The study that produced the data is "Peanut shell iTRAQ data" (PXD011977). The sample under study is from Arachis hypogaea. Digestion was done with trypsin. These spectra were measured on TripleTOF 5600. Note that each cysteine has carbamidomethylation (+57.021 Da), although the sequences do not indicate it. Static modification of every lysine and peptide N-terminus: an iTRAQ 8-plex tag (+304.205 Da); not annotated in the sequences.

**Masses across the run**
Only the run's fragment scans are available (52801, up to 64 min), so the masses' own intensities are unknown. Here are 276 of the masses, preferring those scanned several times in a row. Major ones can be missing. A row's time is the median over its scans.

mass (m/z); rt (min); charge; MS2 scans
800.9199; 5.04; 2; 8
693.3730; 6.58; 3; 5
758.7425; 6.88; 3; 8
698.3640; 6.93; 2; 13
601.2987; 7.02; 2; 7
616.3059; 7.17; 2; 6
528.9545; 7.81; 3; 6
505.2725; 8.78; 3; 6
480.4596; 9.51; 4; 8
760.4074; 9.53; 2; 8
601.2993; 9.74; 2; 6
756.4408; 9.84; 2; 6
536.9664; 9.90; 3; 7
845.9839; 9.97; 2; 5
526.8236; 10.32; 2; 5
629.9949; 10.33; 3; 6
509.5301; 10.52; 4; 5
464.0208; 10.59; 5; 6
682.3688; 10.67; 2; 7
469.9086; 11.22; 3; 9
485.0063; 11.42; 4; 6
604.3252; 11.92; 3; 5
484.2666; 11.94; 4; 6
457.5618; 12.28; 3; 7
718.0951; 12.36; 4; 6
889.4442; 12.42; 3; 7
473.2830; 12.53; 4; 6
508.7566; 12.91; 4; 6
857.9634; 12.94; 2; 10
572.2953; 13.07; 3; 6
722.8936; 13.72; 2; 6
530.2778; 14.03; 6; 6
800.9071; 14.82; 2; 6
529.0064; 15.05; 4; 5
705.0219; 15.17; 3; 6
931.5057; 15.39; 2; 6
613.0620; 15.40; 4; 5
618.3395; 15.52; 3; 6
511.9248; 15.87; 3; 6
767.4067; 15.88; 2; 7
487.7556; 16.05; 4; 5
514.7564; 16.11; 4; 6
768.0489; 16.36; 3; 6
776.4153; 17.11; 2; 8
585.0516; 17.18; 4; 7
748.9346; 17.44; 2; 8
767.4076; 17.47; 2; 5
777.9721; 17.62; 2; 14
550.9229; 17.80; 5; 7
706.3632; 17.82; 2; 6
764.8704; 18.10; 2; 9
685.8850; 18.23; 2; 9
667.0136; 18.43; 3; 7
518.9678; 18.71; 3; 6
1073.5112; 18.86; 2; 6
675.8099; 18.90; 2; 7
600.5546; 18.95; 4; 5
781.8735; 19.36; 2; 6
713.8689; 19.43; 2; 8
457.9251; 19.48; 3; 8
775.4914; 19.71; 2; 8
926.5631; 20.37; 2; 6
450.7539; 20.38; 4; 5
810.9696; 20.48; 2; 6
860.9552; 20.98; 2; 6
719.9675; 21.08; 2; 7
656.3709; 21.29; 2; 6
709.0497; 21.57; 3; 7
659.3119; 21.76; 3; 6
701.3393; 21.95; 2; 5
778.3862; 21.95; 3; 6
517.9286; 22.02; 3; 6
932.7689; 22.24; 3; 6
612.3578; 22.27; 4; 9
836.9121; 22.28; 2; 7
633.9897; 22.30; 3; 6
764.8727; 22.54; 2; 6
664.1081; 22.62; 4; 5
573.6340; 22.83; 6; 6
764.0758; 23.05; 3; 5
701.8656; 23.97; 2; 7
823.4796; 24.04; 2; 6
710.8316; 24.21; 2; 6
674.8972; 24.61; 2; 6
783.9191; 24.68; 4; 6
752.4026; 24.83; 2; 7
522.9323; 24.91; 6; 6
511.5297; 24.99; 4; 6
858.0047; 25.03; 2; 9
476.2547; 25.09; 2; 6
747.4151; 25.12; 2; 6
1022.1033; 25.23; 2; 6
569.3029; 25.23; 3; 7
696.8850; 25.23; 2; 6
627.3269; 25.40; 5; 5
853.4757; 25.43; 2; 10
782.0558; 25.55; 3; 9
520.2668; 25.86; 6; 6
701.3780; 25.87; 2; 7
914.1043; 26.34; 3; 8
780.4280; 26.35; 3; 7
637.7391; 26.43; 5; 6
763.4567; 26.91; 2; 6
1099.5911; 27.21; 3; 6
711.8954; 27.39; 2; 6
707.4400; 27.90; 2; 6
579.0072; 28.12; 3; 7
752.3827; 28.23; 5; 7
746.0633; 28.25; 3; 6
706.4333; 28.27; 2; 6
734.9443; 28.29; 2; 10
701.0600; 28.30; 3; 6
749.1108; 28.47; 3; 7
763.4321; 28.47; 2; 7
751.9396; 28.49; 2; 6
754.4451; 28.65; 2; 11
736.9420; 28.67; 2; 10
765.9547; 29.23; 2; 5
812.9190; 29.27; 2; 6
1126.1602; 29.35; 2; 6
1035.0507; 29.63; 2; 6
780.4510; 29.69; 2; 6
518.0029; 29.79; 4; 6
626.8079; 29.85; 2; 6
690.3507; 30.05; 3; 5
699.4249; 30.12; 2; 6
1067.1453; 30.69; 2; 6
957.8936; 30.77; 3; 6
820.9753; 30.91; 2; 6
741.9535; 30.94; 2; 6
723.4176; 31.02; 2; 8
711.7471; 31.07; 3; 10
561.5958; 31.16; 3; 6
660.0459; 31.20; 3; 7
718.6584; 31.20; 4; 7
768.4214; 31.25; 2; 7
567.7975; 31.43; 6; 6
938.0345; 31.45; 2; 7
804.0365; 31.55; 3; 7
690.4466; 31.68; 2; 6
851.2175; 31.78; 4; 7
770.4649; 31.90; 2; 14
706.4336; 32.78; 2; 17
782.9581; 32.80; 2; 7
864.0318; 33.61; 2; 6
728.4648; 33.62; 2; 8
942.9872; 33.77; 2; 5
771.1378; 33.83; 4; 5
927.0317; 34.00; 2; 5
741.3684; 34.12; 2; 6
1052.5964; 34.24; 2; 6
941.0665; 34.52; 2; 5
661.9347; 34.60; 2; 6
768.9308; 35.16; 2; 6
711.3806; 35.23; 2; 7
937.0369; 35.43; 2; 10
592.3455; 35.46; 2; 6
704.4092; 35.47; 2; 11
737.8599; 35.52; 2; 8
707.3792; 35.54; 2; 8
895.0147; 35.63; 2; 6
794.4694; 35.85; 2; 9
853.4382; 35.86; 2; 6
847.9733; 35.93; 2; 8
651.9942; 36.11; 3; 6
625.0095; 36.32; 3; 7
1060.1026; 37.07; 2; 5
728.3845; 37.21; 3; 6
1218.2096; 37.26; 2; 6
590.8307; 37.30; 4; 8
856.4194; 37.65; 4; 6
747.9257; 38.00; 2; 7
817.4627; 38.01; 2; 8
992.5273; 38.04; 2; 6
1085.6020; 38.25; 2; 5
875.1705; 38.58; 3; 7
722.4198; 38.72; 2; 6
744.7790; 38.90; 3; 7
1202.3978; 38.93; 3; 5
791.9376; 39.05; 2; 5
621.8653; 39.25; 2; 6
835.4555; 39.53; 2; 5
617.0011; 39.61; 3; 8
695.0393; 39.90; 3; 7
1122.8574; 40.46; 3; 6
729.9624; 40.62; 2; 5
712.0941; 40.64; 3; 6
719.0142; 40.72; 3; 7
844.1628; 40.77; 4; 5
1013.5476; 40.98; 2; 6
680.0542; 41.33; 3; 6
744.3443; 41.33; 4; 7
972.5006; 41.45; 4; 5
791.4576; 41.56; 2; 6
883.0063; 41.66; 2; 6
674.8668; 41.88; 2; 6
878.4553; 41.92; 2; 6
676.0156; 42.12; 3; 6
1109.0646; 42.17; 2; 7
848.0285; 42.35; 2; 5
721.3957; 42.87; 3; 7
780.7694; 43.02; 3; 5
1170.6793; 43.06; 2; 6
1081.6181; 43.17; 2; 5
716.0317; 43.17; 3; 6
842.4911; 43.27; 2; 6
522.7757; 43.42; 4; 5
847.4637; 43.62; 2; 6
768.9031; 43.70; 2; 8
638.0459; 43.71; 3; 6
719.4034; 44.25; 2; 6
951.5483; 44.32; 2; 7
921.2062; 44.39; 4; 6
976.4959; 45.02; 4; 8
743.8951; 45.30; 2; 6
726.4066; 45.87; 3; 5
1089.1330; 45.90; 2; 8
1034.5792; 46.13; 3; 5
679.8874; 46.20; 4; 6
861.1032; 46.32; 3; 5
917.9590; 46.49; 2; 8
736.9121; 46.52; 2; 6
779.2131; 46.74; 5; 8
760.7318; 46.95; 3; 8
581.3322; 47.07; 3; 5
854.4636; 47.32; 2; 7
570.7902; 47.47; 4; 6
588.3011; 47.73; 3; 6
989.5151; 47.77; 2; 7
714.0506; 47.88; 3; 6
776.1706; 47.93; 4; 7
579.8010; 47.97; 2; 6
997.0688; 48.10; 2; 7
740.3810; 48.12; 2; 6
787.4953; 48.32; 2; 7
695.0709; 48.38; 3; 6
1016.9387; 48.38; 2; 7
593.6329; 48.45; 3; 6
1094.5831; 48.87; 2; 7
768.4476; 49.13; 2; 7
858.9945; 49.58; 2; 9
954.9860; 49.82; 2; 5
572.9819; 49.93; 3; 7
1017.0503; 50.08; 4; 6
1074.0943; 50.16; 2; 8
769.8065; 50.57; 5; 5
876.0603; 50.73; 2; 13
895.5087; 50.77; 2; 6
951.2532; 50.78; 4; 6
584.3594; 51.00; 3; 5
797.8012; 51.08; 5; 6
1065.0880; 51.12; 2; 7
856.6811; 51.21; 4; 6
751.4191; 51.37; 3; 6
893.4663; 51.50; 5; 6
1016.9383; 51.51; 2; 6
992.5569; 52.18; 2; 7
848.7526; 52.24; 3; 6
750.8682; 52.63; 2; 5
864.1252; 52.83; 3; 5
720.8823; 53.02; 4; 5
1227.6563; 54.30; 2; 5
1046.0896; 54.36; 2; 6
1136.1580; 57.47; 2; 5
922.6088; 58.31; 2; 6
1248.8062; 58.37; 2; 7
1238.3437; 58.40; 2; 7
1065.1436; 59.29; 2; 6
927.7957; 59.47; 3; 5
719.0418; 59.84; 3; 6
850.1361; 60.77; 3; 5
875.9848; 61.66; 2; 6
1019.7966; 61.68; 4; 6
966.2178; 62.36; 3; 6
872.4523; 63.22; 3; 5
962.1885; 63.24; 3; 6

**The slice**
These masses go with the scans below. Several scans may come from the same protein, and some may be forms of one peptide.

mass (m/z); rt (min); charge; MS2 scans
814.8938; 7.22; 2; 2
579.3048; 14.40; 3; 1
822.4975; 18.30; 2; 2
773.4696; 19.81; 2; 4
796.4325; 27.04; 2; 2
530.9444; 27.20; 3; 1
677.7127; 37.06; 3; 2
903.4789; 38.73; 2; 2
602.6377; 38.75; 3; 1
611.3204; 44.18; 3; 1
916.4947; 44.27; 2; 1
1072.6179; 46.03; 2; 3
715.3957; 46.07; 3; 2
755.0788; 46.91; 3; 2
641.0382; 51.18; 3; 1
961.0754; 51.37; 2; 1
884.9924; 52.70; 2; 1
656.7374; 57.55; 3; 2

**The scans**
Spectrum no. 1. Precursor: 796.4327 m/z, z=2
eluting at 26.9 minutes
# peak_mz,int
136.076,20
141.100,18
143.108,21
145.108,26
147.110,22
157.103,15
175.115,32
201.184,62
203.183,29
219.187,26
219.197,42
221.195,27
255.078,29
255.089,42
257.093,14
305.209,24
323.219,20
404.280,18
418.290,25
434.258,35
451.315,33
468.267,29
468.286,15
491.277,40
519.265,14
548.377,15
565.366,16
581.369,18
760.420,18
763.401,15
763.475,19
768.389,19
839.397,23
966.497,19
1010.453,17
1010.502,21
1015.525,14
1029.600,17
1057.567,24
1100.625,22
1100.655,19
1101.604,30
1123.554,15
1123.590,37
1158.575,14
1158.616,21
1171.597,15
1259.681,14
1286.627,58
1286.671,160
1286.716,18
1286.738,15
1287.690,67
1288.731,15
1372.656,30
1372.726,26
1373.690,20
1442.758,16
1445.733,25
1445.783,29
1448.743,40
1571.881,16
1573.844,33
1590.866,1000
Fragment ions: y10 at 1010.502, y11 +L at 1123.590, b1 +Y at 468.286, b2 +L at 581.369, precursor at 1590.866, Y immonium at 136.076
Top candidate: YLFSAESVASGR with an M+1 precursor, probability 0.50
From: V-type proton ATPase subunit F (Ahy_A06g026428, A0A444YGQ2), if the peptide is right

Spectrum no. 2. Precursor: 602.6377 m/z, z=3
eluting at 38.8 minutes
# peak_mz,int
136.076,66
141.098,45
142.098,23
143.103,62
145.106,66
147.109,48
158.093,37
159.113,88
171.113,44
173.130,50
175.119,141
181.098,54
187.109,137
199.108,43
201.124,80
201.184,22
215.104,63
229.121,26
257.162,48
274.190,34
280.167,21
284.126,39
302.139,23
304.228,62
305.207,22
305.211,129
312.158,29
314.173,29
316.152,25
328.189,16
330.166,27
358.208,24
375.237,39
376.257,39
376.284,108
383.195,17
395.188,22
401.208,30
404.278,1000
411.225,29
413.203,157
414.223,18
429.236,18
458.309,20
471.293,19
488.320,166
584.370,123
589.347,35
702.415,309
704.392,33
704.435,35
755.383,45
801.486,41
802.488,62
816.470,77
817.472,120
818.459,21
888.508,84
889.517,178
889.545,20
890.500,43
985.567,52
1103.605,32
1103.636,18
Fragment ions: y1 +R at 175.119, y4 +GLI at 458.309, y5 +M at 589.347, y7 +LD at 817.472, y8 +A at 888.508, b1 +A at 376.257, b4 +YTD at 755.383, y1-17 at 158.093, Y immonium at 136.076, whole tag at 305.211
Top candidate: AYTDYALDMGLIR, probability 0.90
From: Carboxypeptidase (Ahy_B09g098868, A0A444XSB2)
Probably co-isolated: VPTVDVSVVDLTVR, charge 3, m/z 601.67; its peaks: y2 at 274.190, y3 at 375.237, y4 at 488.320, y6 at 702.415, y7 at 801.486

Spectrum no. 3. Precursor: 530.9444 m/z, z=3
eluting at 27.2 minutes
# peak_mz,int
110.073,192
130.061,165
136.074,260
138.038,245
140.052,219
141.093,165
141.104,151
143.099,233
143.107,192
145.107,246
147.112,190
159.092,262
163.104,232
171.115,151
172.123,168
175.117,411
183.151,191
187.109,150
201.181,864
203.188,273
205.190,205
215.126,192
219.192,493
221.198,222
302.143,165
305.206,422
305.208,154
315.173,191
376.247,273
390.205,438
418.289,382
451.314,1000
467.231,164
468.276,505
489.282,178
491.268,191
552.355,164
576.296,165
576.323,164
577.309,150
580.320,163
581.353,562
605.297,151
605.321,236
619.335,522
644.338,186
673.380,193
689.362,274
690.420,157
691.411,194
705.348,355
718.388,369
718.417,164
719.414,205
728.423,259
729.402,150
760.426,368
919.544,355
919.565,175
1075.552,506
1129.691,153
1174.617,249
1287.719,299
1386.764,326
Fragment ions: y1 +R at 175.117, y4 +ASG at 390.205, y5 +V at 489.282, y6 +S at 576.296, y7 +E at 705.348, b1 +Y at 468.276, b2 +L at 581.353, b3 +F at 728.423, y3-17 at 302.143, Y immonium at 136.074, whole tag at 305.208
Top candidate: YLFSAESVASGR, probability 0.99
From: V-type proton ATPase subunit F (Ahy_A06g026428, A0A444YGQ2)

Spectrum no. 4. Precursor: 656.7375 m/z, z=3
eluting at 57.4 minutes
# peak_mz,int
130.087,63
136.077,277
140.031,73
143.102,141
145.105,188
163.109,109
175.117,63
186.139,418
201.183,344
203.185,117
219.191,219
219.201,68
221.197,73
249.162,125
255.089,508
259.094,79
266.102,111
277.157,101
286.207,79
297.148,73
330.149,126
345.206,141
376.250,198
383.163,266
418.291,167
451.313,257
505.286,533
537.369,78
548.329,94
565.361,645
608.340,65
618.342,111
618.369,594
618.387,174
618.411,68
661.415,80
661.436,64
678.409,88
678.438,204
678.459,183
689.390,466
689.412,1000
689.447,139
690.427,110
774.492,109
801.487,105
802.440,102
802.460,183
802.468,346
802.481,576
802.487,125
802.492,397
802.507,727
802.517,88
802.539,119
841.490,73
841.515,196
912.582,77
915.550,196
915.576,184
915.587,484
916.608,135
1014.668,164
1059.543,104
Fragment ions: y1 +K at 451.313, y2 +N at 565.361, y3 +L at 678.438, y4 +Y at 841.515, b1 +A at 376.250, b2 +E at 505.286, b3 +L at 618.369, b4 +A at 689.412, b5 +L at 802.492, b6 +L at 915.587, b7 +V at 1014.668, y2-17 at 548.329, y3-17 at 661.415, Y immonium at 136.077
Top candidate: AELALLVLYLNK, probability 0.99
From: Peroxisomal membrane protein 11C (Ahy_A04g018407, A0A444ZLZ0)

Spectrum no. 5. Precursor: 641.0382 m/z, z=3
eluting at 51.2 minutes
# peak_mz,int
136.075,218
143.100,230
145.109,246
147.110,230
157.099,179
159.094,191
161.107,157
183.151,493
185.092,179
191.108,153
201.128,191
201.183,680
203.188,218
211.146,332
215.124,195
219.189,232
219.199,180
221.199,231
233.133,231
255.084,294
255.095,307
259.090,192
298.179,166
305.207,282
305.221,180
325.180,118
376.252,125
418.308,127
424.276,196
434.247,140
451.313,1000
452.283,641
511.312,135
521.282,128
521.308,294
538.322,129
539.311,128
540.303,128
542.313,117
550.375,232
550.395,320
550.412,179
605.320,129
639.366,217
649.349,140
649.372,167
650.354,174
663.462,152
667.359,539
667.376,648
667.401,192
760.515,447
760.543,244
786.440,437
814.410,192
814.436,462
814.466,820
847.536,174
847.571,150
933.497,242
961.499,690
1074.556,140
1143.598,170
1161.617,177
Fragment ions: y1 +K at 451.313, y2 +V at 550.395, y3 +L at 663.462, y4 +P at 760.515, y5 +S at 847.571, y5^2 at 424.276, b1 +F at 452.283, b2 +S at 539.311, b3 +Q at 667.376, b4 +F at 814.436, b5 +F at 961.499, b7 +IS at 1161.617, b2-18 at 521.308, b3-18 at 649.372, b3-17 at 650.354, b7-18 at 1143.598, a2 at 511.312, a3 at 639.366, a4 at 786.440
Top candidate: FSQFFISPLVK, probability 0.99
From: Nardilysin-like (Ahy_A01g004270, A0A445EVC8)

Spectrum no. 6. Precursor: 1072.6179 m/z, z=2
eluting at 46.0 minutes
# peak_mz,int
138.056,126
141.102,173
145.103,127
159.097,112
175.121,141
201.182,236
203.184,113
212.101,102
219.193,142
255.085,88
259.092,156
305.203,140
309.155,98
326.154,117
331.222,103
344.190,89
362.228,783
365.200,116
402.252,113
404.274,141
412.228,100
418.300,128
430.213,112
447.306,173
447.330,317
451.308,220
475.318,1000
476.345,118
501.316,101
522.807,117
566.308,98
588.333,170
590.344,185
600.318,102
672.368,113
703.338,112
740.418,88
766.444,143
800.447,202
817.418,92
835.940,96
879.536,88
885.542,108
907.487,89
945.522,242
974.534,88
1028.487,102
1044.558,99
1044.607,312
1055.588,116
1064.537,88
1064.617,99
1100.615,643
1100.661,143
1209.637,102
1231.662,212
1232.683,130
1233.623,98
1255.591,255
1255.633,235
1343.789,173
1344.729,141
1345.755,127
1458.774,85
Fragment ions: y1 +R at 175.121, y4 +AVG at 402.252, y5 +V at 501.316, y10 at 1100.615, y11 +M at 1231.662, y12 +L at 1344.729, y13 +N at 1458.774, b1 +G at 362.228, b2 +I at 475.318, b5 +PNN at 800.447, y7-17 at 740.418, a2 at 447.330
Top candidate: GIPNNLMPFVQQVAVGR, probability 0.99
From: UDP-glucose 4-epimerase (Ahy_A05g024723, A0A445D6H5)

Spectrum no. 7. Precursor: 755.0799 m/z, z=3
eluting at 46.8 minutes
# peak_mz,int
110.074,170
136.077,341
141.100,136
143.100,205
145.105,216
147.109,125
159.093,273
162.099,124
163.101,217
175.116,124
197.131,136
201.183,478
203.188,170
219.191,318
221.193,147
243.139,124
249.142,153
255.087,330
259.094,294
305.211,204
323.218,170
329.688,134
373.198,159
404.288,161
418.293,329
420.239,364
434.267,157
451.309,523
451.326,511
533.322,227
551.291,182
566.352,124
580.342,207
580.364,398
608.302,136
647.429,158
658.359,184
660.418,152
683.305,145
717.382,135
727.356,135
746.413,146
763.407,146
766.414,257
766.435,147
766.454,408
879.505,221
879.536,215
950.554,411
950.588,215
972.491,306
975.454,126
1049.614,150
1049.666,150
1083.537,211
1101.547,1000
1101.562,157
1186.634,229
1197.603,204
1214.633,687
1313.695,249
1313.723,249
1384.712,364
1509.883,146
Fragment ions: y1 +K at 451.326, y2 +E at 580.364, y3 +W at 766.435, y4 +L at 879.536, y5 +A at 950.554, y6 +V at 1049.614, b1 +N[Deamidated] at 420.239, b3 +TH at 658.359, b4^2 +S at 373.198, b6 +LN at 972.491, b7 +E at 1101.547, b8 +L at 1214.633, b9 +V at 1313.695, b10 +A at 1384.712, b4-18 at 727.356, b7-18 at 1083.537, b8-17 at 1197.603, a8 at 1186.634, H immonium at 110.074, W immonium at 159.093, whole tag at 305.211
Top candidate: N[Deamidated]THSLNELVALWEK, probability 0.99
From: NmrA-like domain-containing protein (Ahy_A08g037518, A0A445BR63)

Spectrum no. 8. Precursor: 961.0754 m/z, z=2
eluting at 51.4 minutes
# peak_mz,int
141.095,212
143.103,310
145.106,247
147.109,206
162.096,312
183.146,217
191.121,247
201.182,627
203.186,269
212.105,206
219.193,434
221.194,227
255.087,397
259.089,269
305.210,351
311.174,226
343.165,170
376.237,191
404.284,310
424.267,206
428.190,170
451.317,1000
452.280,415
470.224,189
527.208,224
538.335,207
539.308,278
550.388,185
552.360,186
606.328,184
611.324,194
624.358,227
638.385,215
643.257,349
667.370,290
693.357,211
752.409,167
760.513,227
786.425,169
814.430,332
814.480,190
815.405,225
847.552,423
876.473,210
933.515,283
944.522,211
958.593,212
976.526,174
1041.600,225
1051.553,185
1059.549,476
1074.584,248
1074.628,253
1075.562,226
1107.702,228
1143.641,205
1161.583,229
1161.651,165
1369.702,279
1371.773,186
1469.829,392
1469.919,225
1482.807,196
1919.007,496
The same neutral mass as scan 5, in a different charge state and at about the same time. Shared peaks include that scan's b1, b2, b3, b4, y1, y2, y4 and y5.
Fragment ions: y1 +K at 451.317, y2 +V at 550.388, y4 +PL at 760.513, y5 +S at 847.552, y7 +FI at 1107.702, b1 +F at 452.280, b2 +S at 539.308, b3 +Q at 667.370, b4 +F at 814.430, b6 +FI at 1074.584, b9 +SPL at 1371.773, whole tag at 305.210
Top candidate: FSQFFISPLVK, probability 0.99
From: Nardilysin-like (Ahy_A01g004270, A0A445EVC8)

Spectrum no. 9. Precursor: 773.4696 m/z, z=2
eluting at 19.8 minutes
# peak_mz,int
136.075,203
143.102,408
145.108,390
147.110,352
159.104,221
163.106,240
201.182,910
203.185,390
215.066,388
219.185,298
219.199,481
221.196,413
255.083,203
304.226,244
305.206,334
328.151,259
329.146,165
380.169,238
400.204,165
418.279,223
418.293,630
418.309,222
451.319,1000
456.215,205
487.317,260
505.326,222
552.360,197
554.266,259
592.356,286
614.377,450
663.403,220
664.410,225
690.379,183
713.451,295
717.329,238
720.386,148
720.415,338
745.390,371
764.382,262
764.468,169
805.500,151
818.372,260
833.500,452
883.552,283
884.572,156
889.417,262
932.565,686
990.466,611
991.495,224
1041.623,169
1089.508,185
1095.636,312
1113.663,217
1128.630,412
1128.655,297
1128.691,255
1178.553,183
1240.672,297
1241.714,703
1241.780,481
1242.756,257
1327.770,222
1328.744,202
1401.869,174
Fragment ions: y1 +K at 451.319, y2 +Y at 614.377, y3 +V at 713.451, y5 +GL at 883.552, y7 +SA at 1041.623, y8 +S at 1128.655, b1 +L at 418.293, b2 +S at 505.326, b3 +S at 592.356, b4 +A at 663.403, b5 +G at 720.415, b6 +L at 833.500, b7 +V at 932.565, b8 +Y at 1095.636, b2-18 at 487.317, a6 at 805.500, precursor-18^2 at 764.468, Y immonium at 136.075
Top candidate: LSSAGLVYK, probability 0.99
From: Uncharacterized protein (Ahy_A10g046936, A0A445B100)

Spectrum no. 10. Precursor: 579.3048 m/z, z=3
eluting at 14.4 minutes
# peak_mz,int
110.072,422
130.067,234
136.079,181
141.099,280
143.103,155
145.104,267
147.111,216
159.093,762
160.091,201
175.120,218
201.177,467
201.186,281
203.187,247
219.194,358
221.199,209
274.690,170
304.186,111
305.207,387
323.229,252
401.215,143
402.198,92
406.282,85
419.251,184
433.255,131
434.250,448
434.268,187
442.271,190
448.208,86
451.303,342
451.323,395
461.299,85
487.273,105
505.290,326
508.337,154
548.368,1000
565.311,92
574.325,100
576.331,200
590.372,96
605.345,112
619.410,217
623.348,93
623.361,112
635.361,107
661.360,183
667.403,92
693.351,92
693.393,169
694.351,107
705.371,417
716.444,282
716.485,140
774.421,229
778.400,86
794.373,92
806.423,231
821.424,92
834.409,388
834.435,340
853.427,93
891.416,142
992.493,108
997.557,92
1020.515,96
Fragment ions: y1 +K at 451.323, y2 +P at 548.368, y2^2 at 274.690, y3 +A at 619.410, b1 +E at 434.250, b2 +A at 505.290, b3 +A at 576.331, b4 +E at 705.371, b5 +E at 834.409, b2-18 at 487.273, a5 at 806.423, W immonium at 159.093
Top candidate: EAAEEWPAPK, probability 0.99
From: Proton pump-interactor (Ahy_B08g092608, A0A444Y454)

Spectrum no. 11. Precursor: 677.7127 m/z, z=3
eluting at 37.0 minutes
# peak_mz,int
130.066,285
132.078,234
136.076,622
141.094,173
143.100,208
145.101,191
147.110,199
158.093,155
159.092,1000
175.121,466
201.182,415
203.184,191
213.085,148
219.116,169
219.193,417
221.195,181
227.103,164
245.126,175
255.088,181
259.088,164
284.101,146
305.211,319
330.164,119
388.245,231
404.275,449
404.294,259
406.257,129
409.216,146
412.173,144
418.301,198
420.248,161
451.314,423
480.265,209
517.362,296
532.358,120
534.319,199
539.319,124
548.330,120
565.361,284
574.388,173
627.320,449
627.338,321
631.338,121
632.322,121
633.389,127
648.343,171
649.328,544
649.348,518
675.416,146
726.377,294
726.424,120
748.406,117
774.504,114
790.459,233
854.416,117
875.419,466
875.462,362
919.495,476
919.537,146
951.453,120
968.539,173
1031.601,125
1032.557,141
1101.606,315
Fragment ions: y1 +K at 451.314, y2 +N at 565.361, b1 +V at 404.275, b2 +L at 517.362, b3 +G at 574.388, b5 +TD at 790.459, b6 +E at 919.495, y2-17 at 548.330, b8-18 at 1101.606, int ELS at 330.164, Y immonium at 136.076, whole tag at 305.211
Top candidate: VLGTDELSAYLNK, probability 0.99
From: a variant or close relative of Casein kinase II subunit alpha (Ahy_Scaffold1g106987, A0A444WU11)

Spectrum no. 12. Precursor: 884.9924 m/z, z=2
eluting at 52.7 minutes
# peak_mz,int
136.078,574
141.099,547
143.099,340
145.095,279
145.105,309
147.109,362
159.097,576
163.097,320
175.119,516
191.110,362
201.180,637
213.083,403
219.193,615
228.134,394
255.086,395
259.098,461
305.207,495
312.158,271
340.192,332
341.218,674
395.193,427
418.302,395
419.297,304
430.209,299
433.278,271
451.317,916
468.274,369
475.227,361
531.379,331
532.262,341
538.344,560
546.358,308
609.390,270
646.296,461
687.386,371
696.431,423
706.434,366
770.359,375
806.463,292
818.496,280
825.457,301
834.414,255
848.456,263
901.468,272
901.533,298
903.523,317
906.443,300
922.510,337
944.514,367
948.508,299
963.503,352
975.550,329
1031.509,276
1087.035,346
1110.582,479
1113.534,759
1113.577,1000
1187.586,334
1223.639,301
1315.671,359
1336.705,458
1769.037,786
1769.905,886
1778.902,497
Fragment ions: y1 +R at 175.119, y5 at 646.296, y7 +FI at 906.443, y10 +LGF at 1223.639, y11 +L at 1336.705, b1 +Q at 433.278, b2 +L at 546.358
Top candidate: QLLGFFIPENMR, probability 0.90
From: Nardilysin-like (Ahy_A01g004270, A0A445EVC8)

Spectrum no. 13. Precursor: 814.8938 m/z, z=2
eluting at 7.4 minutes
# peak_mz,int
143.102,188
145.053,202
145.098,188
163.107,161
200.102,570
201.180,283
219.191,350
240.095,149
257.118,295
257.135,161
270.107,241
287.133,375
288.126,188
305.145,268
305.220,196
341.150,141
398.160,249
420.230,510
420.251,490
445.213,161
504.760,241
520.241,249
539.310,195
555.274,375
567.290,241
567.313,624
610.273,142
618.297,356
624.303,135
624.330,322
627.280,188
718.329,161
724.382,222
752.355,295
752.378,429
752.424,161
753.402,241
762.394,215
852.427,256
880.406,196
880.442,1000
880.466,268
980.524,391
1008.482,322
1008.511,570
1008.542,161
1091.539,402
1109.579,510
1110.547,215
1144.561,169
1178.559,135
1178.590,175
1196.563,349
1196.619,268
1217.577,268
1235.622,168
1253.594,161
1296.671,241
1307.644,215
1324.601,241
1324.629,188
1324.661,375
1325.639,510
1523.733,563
Fragment ions: y3 +QAS at 305.145, y6 +SGA at 520.241, b2 +DF at 567.313, b3 +G at 624.330, b4 +Q at 752.378, b5 +Q at 880.442, b6 +Q at 1008.511, b8 +TS at 1196.563, b9 +G at 1253.594, b10 +A at 1324.629, b12 +QA at 1523.733, y3-18 at 287.133, b7-18 at 1091.539, b8-18 at 1178.559, a2 at 539.310
Top candidate: DFGQQQTSGAQAS, probability 0.99
From: Oleosin Ara h 11.0101 (Ahy_B10g105758, Q45W87)

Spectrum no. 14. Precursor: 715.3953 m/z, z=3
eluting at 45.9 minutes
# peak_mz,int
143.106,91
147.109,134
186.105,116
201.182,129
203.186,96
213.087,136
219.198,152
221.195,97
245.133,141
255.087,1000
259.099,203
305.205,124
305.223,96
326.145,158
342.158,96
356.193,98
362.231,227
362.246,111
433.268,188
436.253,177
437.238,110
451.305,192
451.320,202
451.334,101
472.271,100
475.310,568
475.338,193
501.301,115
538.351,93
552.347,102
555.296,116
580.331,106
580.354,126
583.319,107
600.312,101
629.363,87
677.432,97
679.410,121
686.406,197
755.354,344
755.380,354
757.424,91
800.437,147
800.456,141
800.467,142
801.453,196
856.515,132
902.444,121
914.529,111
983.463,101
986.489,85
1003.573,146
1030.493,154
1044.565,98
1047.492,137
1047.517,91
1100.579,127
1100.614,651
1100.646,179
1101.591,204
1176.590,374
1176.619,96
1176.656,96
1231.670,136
Same neutral mass as scan 6, at another charge and at about the same time. Shared peaks include scan 6's b1, b2, b5, y10 and y11.
Fragment ions: y5 at 501.301, y6 +Q at 629.363, y7 +Q at 757.424, y8 +V at 856.515, y9 +F at 1003.573, y10 +P at 1100.614, y11 +M at 1231.670, b1 +G at 362.231, b2 +I at 475.310, b4 +PN at 686.406, b5 +N at 800.456, b7 +LM at 1044.565, int PNN at 326.145, int PFVQQ at 600.312
Top candidate: GIPNNLMPFVQQVAVGR, probability 0.99
From: UDP-glucose 4-epimerase (Ahy_A05g024723, A0A445D6H5)

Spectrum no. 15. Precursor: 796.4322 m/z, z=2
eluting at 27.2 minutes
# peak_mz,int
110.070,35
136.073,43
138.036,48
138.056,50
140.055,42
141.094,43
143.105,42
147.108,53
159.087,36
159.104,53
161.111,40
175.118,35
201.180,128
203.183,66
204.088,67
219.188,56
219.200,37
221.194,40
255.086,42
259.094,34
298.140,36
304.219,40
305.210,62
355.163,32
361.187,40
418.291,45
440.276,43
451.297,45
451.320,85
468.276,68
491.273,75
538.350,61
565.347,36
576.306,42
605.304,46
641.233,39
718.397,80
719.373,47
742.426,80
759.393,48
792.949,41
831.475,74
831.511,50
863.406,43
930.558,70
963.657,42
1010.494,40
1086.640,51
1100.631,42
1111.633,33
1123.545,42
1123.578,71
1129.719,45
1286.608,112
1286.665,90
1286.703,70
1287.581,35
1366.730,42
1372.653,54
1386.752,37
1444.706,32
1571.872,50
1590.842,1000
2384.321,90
Fragment ions: y1 +R at 175.118, y6 at 576.306, y9 +SAE at 863.406, y10 +F at 1010.494, y11 +L at 1123.578, b1 +Y at 468.276, a1 at 440.276, precursor at 1590.842, Y immonium at 136.073, whole tag at 305.210
Top candidate: YLFSAESVASGR with an M+1 precursor, probability 0.70
From: V-type proton ATPase subunit F (Ahy_A06g026428, A0A444YGQ2), if the peptide is right

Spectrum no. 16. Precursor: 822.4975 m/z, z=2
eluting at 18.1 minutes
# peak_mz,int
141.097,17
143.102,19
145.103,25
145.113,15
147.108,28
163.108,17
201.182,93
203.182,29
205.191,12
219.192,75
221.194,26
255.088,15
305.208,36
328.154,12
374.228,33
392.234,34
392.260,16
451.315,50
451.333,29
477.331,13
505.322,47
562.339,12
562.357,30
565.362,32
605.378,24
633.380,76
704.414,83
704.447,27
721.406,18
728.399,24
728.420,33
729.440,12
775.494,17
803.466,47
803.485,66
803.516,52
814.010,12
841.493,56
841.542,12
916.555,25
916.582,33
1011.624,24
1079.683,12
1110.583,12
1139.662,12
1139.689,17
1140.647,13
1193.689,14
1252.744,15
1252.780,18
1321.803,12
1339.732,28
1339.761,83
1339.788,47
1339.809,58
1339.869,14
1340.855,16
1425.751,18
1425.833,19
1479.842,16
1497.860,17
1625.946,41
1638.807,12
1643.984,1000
Fragment ions: y1 +K at 451.315, y2 +N at 565.362, y3 +Y at 728.420, y4 +I at 841.493, y6 +AV at 1011.624, y8 +GA at 1139.662, y9 +L at 1252.744, b2 +SL at 505.322, b3 +G at 562.357, b4 +A at 633.380, b5 +A at 704.414, b6 +V at 803.485, b7 +I at 916.582, b9 +YN at 1193.689, a2 at 477.331, a6 at 775.494, precursor at 1643.984, whole tag at 305.208
Top candidate: SLGAAVIYNK, probability 0.99
From: Beta-galactosidase (Ahy_A09g041488, A0A445BCW3)

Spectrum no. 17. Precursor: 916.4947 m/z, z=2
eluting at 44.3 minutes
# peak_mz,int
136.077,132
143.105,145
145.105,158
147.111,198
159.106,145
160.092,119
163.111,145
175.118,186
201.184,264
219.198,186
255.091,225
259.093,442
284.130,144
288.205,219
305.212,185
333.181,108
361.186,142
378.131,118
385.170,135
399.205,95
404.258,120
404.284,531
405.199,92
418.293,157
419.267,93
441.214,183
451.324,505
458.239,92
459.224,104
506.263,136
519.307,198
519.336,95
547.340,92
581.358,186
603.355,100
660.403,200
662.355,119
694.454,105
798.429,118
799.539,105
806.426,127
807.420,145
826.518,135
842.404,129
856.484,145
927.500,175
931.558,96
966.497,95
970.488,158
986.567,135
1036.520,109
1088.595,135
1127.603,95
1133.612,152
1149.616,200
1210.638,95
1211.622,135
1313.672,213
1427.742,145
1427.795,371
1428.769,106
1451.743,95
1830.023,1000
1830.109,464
Fragment ions: y1 +R at 175.118, y3 +GE at 361.186, y4 +P at 458.239, y8 at 927.500, y10 +SL at 1127.603, y11 +W at 1313.672, b1 +V at 404.284, b2 +D at 519.307, b7 at 1133.612, y4-17 at 441.214, whole tag at 305.212
Top candidate: VDWSLLDQIPGER, probability 0.99
From: Carbohydrate kinase PfkB domain-containing protein (Ahy_B06g086134, A0A444YWU3)

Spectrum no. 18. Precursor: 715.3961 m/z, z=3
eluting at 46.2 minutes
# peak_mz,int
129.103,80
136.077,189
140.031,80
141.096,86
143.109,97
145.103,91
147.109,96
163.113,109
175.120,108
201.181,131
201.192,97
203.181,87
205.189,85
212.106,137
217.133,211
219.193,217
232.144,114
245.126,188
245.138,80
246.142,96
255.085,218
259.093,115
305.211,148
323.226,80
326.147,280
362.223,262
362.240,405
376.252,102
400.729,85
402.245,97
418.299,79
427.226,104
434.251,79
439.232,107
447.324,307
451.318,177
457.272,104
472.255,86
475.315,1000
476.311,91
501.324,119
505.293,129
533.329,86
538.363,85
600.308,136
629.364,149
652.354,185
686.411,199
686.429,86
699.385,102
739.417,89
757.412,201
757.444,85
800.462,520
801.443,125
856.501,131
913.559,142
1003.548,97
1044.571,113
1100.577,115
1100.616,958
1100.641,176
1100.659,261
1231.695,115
Same precursor as scan 14 and at about the same time. The peaks in common include that scan's b1, b2, b4, b5, b7, y6, y8 and y10.
Fragment ions: y1 +R at 175.120, y2 +G at 232.144, y4 +AV at 402.245, y5 +V at 501.324, y6 +Q at 629.364, y7 +Q at 757.444, y8 +V at 856.501, y10 +PF at 1100.616, b1 +G at 362.240, b2 +I at 475.315, b4 +PN at 686.411, b5 +N at 800.462, b6 +L at 913.559, b7 +M at 1044.571, a2 at 447.324, int PNN at 326.147, int IPNN at 439.232, int PFVQ at 472.255, int PFVQQV at 699.385, whole tag at 305.211
Top candidate: GIPNNLMPFVQQVAVGR, probability 0.99
From: UDP-glucose 4-epimerase (Ahy_A05g024723, A0A445D6H5)

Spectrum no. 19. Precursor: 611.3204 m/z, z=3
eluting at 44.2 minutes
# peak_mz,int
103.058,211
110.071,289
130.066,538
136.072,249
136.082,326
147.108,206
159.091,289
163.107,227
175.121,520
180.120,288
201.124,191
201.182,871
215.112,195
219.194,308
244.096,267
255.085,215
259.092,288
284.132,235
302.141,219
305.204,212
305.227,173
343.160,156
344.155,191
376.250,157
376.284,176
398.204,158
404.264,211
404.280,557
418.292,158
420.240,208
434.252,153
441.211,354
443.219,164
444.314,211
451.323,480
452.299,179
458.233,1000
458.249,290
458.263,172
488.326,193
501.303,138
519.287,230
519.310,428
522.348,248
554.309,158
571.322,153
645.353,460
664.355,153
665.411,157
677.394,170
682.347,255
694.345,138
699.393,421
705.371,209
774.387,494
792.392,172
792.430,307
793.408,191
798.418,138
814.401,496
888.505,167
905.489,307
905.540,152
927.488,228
The same neutral mass as scan 17, at another charge and at about the same time. Recurring here: that scan's b1, b2, y1, y4 and y8.
Fragment ions: y1 +R at 175.121, y4 +PGE at 458.233, y5 +I at 571.322, y7 +DQ at 814.401, y8 +L at 927.488, b1 +V at 404.280, b2 +D at 519.310, b4 +WS at 792.430, b5 +L at 905.489, y3-17 at 344.155, y4-17 at 441.211, y6-17 at 682.347, b2-18 at 501.303, a1 at 376.284, a3 at 677.394, W immonium at 159.091
Top candidate: VDWSLLDQIPGER, probability 0.99
From: Carbohydrate kinase PfkB domain-containing protein (Ahy_B06g086134, A0A444YWU3)

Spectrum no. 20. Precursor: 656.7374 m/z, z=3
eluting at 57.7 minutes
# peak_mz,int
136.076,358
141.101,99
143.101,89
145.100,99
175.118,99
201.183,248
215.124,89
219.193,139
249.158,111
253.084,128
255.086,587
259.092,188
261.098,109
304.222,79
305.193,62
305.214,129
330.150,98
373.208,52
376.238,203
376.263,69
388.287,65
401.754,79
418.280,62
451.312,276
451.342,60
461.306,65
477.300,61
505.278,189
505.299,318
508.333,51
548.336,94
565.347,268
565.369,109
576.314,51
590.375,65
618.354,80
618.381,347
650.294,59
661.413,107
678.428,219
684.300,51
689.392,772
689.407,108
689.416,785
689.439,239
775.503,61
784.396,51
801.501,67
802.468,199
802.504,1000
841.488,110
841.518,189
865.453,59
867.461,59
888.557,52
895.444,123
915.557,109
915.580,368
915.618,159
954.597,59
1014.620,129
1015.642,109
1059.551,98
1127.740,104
Same precursor as scan 4 and at about the same time. Shared peaks include scan 4's b3, b4, b5, b6, y1, y2 and y4.
Fragment ions: y1 +K at 451.312, y2 +N at 565.369, y4 +YL at 841.518, y5 +L at 954.597, b2 +AE at 505.299, b3 +L at 618.381, b4 +A at 689.416, b5 +L at 802.504, b6 +L at 915.580, b8 +VL at 1127.740, y2-17 at 548.336, y3-17 at 661.413, a2 at 477.300, a3 at 590.375, Y immonium at 136.076, whole tag at 305.214
Top candidate: AELALLVLYLNK, probability 0.99
From: Peroxisomal membrane protein 11C (Ahy_A04g018407, A0A444ZLZ0)

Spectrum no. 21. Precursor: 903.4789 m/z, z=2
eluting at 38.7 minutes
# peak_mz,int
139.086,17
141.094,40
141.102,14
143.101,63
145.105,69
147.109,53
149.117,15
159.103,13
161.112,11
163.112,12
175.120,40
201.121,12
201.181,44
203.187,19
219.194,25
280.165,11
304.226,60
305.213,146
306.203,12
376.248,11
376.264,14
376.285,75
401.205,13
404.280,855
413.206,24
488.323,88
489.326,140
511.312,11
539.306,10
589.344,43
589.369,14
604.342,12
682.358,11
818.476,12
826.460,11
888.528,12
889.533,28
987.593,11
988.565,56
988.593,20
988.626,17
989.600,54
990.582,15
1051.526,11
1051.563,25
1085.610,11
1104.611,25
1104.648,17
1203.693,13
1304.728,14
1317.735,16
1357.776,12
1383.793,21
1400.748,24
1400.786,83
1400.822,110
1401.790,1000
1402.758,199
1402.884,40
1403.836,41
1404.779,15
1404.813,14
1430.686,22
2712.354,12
The same neutral mass as scan 2, at another charge and at about the same time. Shared peaks include scan 2's b1, y1 and y5.
Fragment ions: y1 +R at 175.120, y5 at 589.344, y9 at 1051.563, y12 +YTD at 1430.686, b1 +A at 376.248, b2 +Y at 539.306, a2 at 511.312, whole tag at 305.213
Top candidate: AYTDYALDMGLIR, probability 0.90
From: Carboxypeptidase (Ahy_B09g098868, A0A444XSB2)

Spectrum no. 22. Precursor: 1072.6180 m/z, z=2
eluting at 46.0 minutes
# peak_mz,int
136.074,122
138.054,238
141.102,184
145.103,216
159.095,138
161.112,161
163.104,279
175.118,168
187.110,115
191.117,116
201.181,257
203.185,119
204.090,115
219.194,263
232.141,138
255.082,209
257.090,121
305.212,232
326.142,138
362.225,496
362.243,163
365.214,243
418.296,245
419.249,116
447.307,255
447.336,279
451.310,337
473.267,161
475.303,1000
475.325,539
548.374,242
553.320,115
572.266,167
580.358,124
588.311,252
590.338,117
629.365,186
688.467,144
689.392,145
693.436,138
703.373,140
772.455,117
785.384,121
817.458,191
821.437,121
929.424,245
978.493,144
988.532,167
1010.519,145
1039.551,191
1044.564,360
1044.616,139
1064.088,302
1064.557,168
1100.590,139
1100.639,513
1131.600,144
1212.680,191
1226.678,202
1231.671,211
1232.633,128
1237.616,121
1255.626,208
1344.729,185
The same precursor as scan 6 and at about the same time. Recurring here: that scan's b2, y1, y10, y11 and y12.
Fragment ions: y1 +R at 175.118, y2 +G at 232.141, y6 at 629.365, y10 at 1100.639, y11 +M at 1231.671, y12 +L at 1344.729, b2 +GI at 475.325, b7 at 1044.564, precursor-17^2 at 1064.088, whole tag at 305.212
Top candidate: GIPNNLMPFVQQVAVGR, probability 0.90
From: UDP-glucose 4-epimerase (Ahy_A05g024723, A0A445D6H5)

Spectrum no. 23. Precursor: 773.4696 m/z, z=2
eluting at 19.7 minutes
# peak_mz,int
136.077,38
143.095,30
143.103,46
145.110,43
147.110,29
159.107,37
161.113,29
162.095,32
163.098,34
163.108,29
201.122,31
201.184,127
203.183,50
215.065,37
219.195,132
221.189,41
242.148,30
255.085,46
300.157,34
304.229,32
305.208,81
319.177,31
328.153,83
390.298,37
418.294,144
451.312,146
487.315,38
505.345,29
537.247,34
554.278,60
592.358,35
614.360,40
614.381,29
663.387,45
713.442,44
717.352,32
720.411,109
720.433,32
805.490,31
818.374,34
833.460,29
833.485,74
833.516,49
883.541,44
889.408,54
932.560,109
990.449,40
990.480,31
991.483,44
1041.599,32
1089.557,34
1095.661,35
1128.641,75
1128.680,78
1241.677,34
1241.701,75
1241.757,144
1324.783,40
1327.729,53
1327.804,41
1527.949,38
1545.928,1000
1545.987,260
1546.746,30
Same precursor as scan 9 and at about the same time. Shared peaks include that scan's b6, b7, y1, y2, y3, y5, y7 and y8.
Fragment ions: y1 +K at 451.312, y2 +Y at 614.381, y3 +V at 713.442, y5 +GL at 883.541, y7 +SA at 1041.599, y8 +S at 1128.641, b1 +L at 418.294, b3 +SS at 592.358, b4 +A at 663.387, b5 +G at 720.411, b6 +L at 833.485, b7 +V at 932.560, b2-18 at 487.315, a1 at 390.298, precursor at 1545.928, int AGL at 242.148, Y immonium at 136.077, whole tag at 305.208
Top candidate: LSSAGLVYK, probability 0.99
From: Uncharacterized protein (Ahy_A10g046936, A0A445B100)

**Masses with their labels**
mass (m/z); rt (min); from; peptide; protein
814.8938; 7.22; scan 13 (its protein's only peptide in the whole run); DFGQQQTSGAQAS; Ahy_B10g105758 (rests on one peptide)
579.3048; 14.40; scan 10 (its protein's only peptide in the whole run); EAAEEWPAPK; Proton pump-interactor (A0A444Y454) (rests on one peptide)
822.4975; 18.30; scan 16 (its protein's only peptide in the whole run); SLGAAVIYNK; Beta-galactosidase (A0A445BCW3) (rests on one peptide)
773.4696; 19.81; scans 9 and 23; LSSAGLVYK; Uncharacterized protein (A0A445B100)
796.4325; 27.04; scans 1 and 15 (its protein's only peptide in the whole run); YLFSAESVASGR with an M+1 precursor (uncertain); V-type proton ATPase subunit F (A0A444YGQ2), if the peptide is right (rests on one peptide)
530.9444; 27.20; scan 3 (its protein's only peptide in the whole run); YLFSAESVASGR; V-type proton ATPase subunit F (A0A444YGQ2) (rests on one peptide)
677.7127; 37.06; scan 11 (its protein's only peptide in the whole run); VLGTDELSAYLNK; a variant or close relative of Casein kinase II subunit alpha (A0A444WU11) (rests on one peptide)
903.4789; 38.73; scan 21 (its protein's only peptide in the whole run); AYTDYALDMGLIR; Carboxypeptidase (A0A444XSB2) (rests on one peptide)
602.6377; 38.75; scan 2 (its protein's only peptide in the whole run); AYTDYALDMGLIR; Carboxypeptidase (A0A444XSB2) (rests on one peptide)
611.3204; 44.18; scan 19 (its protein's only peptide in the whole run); VDWSLLDQIPGER; Carbohydrate kinase PfkB domain-containing protein (A0A444YWU3) (rests on one peptide)
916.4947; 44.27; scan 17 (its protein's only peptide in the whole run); VDWSLLDQIPGER; Carbohydrate kinase PfkB domain-containing protein (A0A444YWU3) (rests on one peptide)
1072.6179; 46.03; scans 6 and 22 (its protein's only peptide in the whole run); GIPNNLMPFVQQVAVGR; UDP-glucose 4-epimerase (A0A445D6H5) (rests on one peptide)
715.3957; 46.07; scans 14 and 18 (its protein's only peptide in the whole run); GIPNNLMPFVQQVAVGR; UDP-glucose 4-epimerase (A0A445D6H5) (rests on one peptide)
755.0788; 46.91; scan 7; N[Deamidated]THSLNELVALWEK; NmrA-like domain-containing protein (A0A445BR63)
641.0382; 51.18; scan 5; FSQFFISPLVK; Nardilysin-like (A0A445EVC8)
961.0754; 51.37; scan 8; FSQFFISPLVK; Nardilysin-like (A0A445EVC8)
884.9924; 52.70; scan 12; QLLGFFIPENMR; Nardilysin-like (A0A445EVC8)
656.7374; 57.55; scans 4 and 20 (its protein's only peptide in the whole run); AELALLVLYLNK; Peroxisomal membrane protein 11C (A0A444ZLZ0) (rests on one peptide)

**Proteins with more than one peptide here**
- Scans 5, 8 and 12: 2 peptides of Nardilysin-like (Ahy_A01g004270, A0A445EVC8). These scans cover residues 192-202 and 519-530 of its 1056 residues.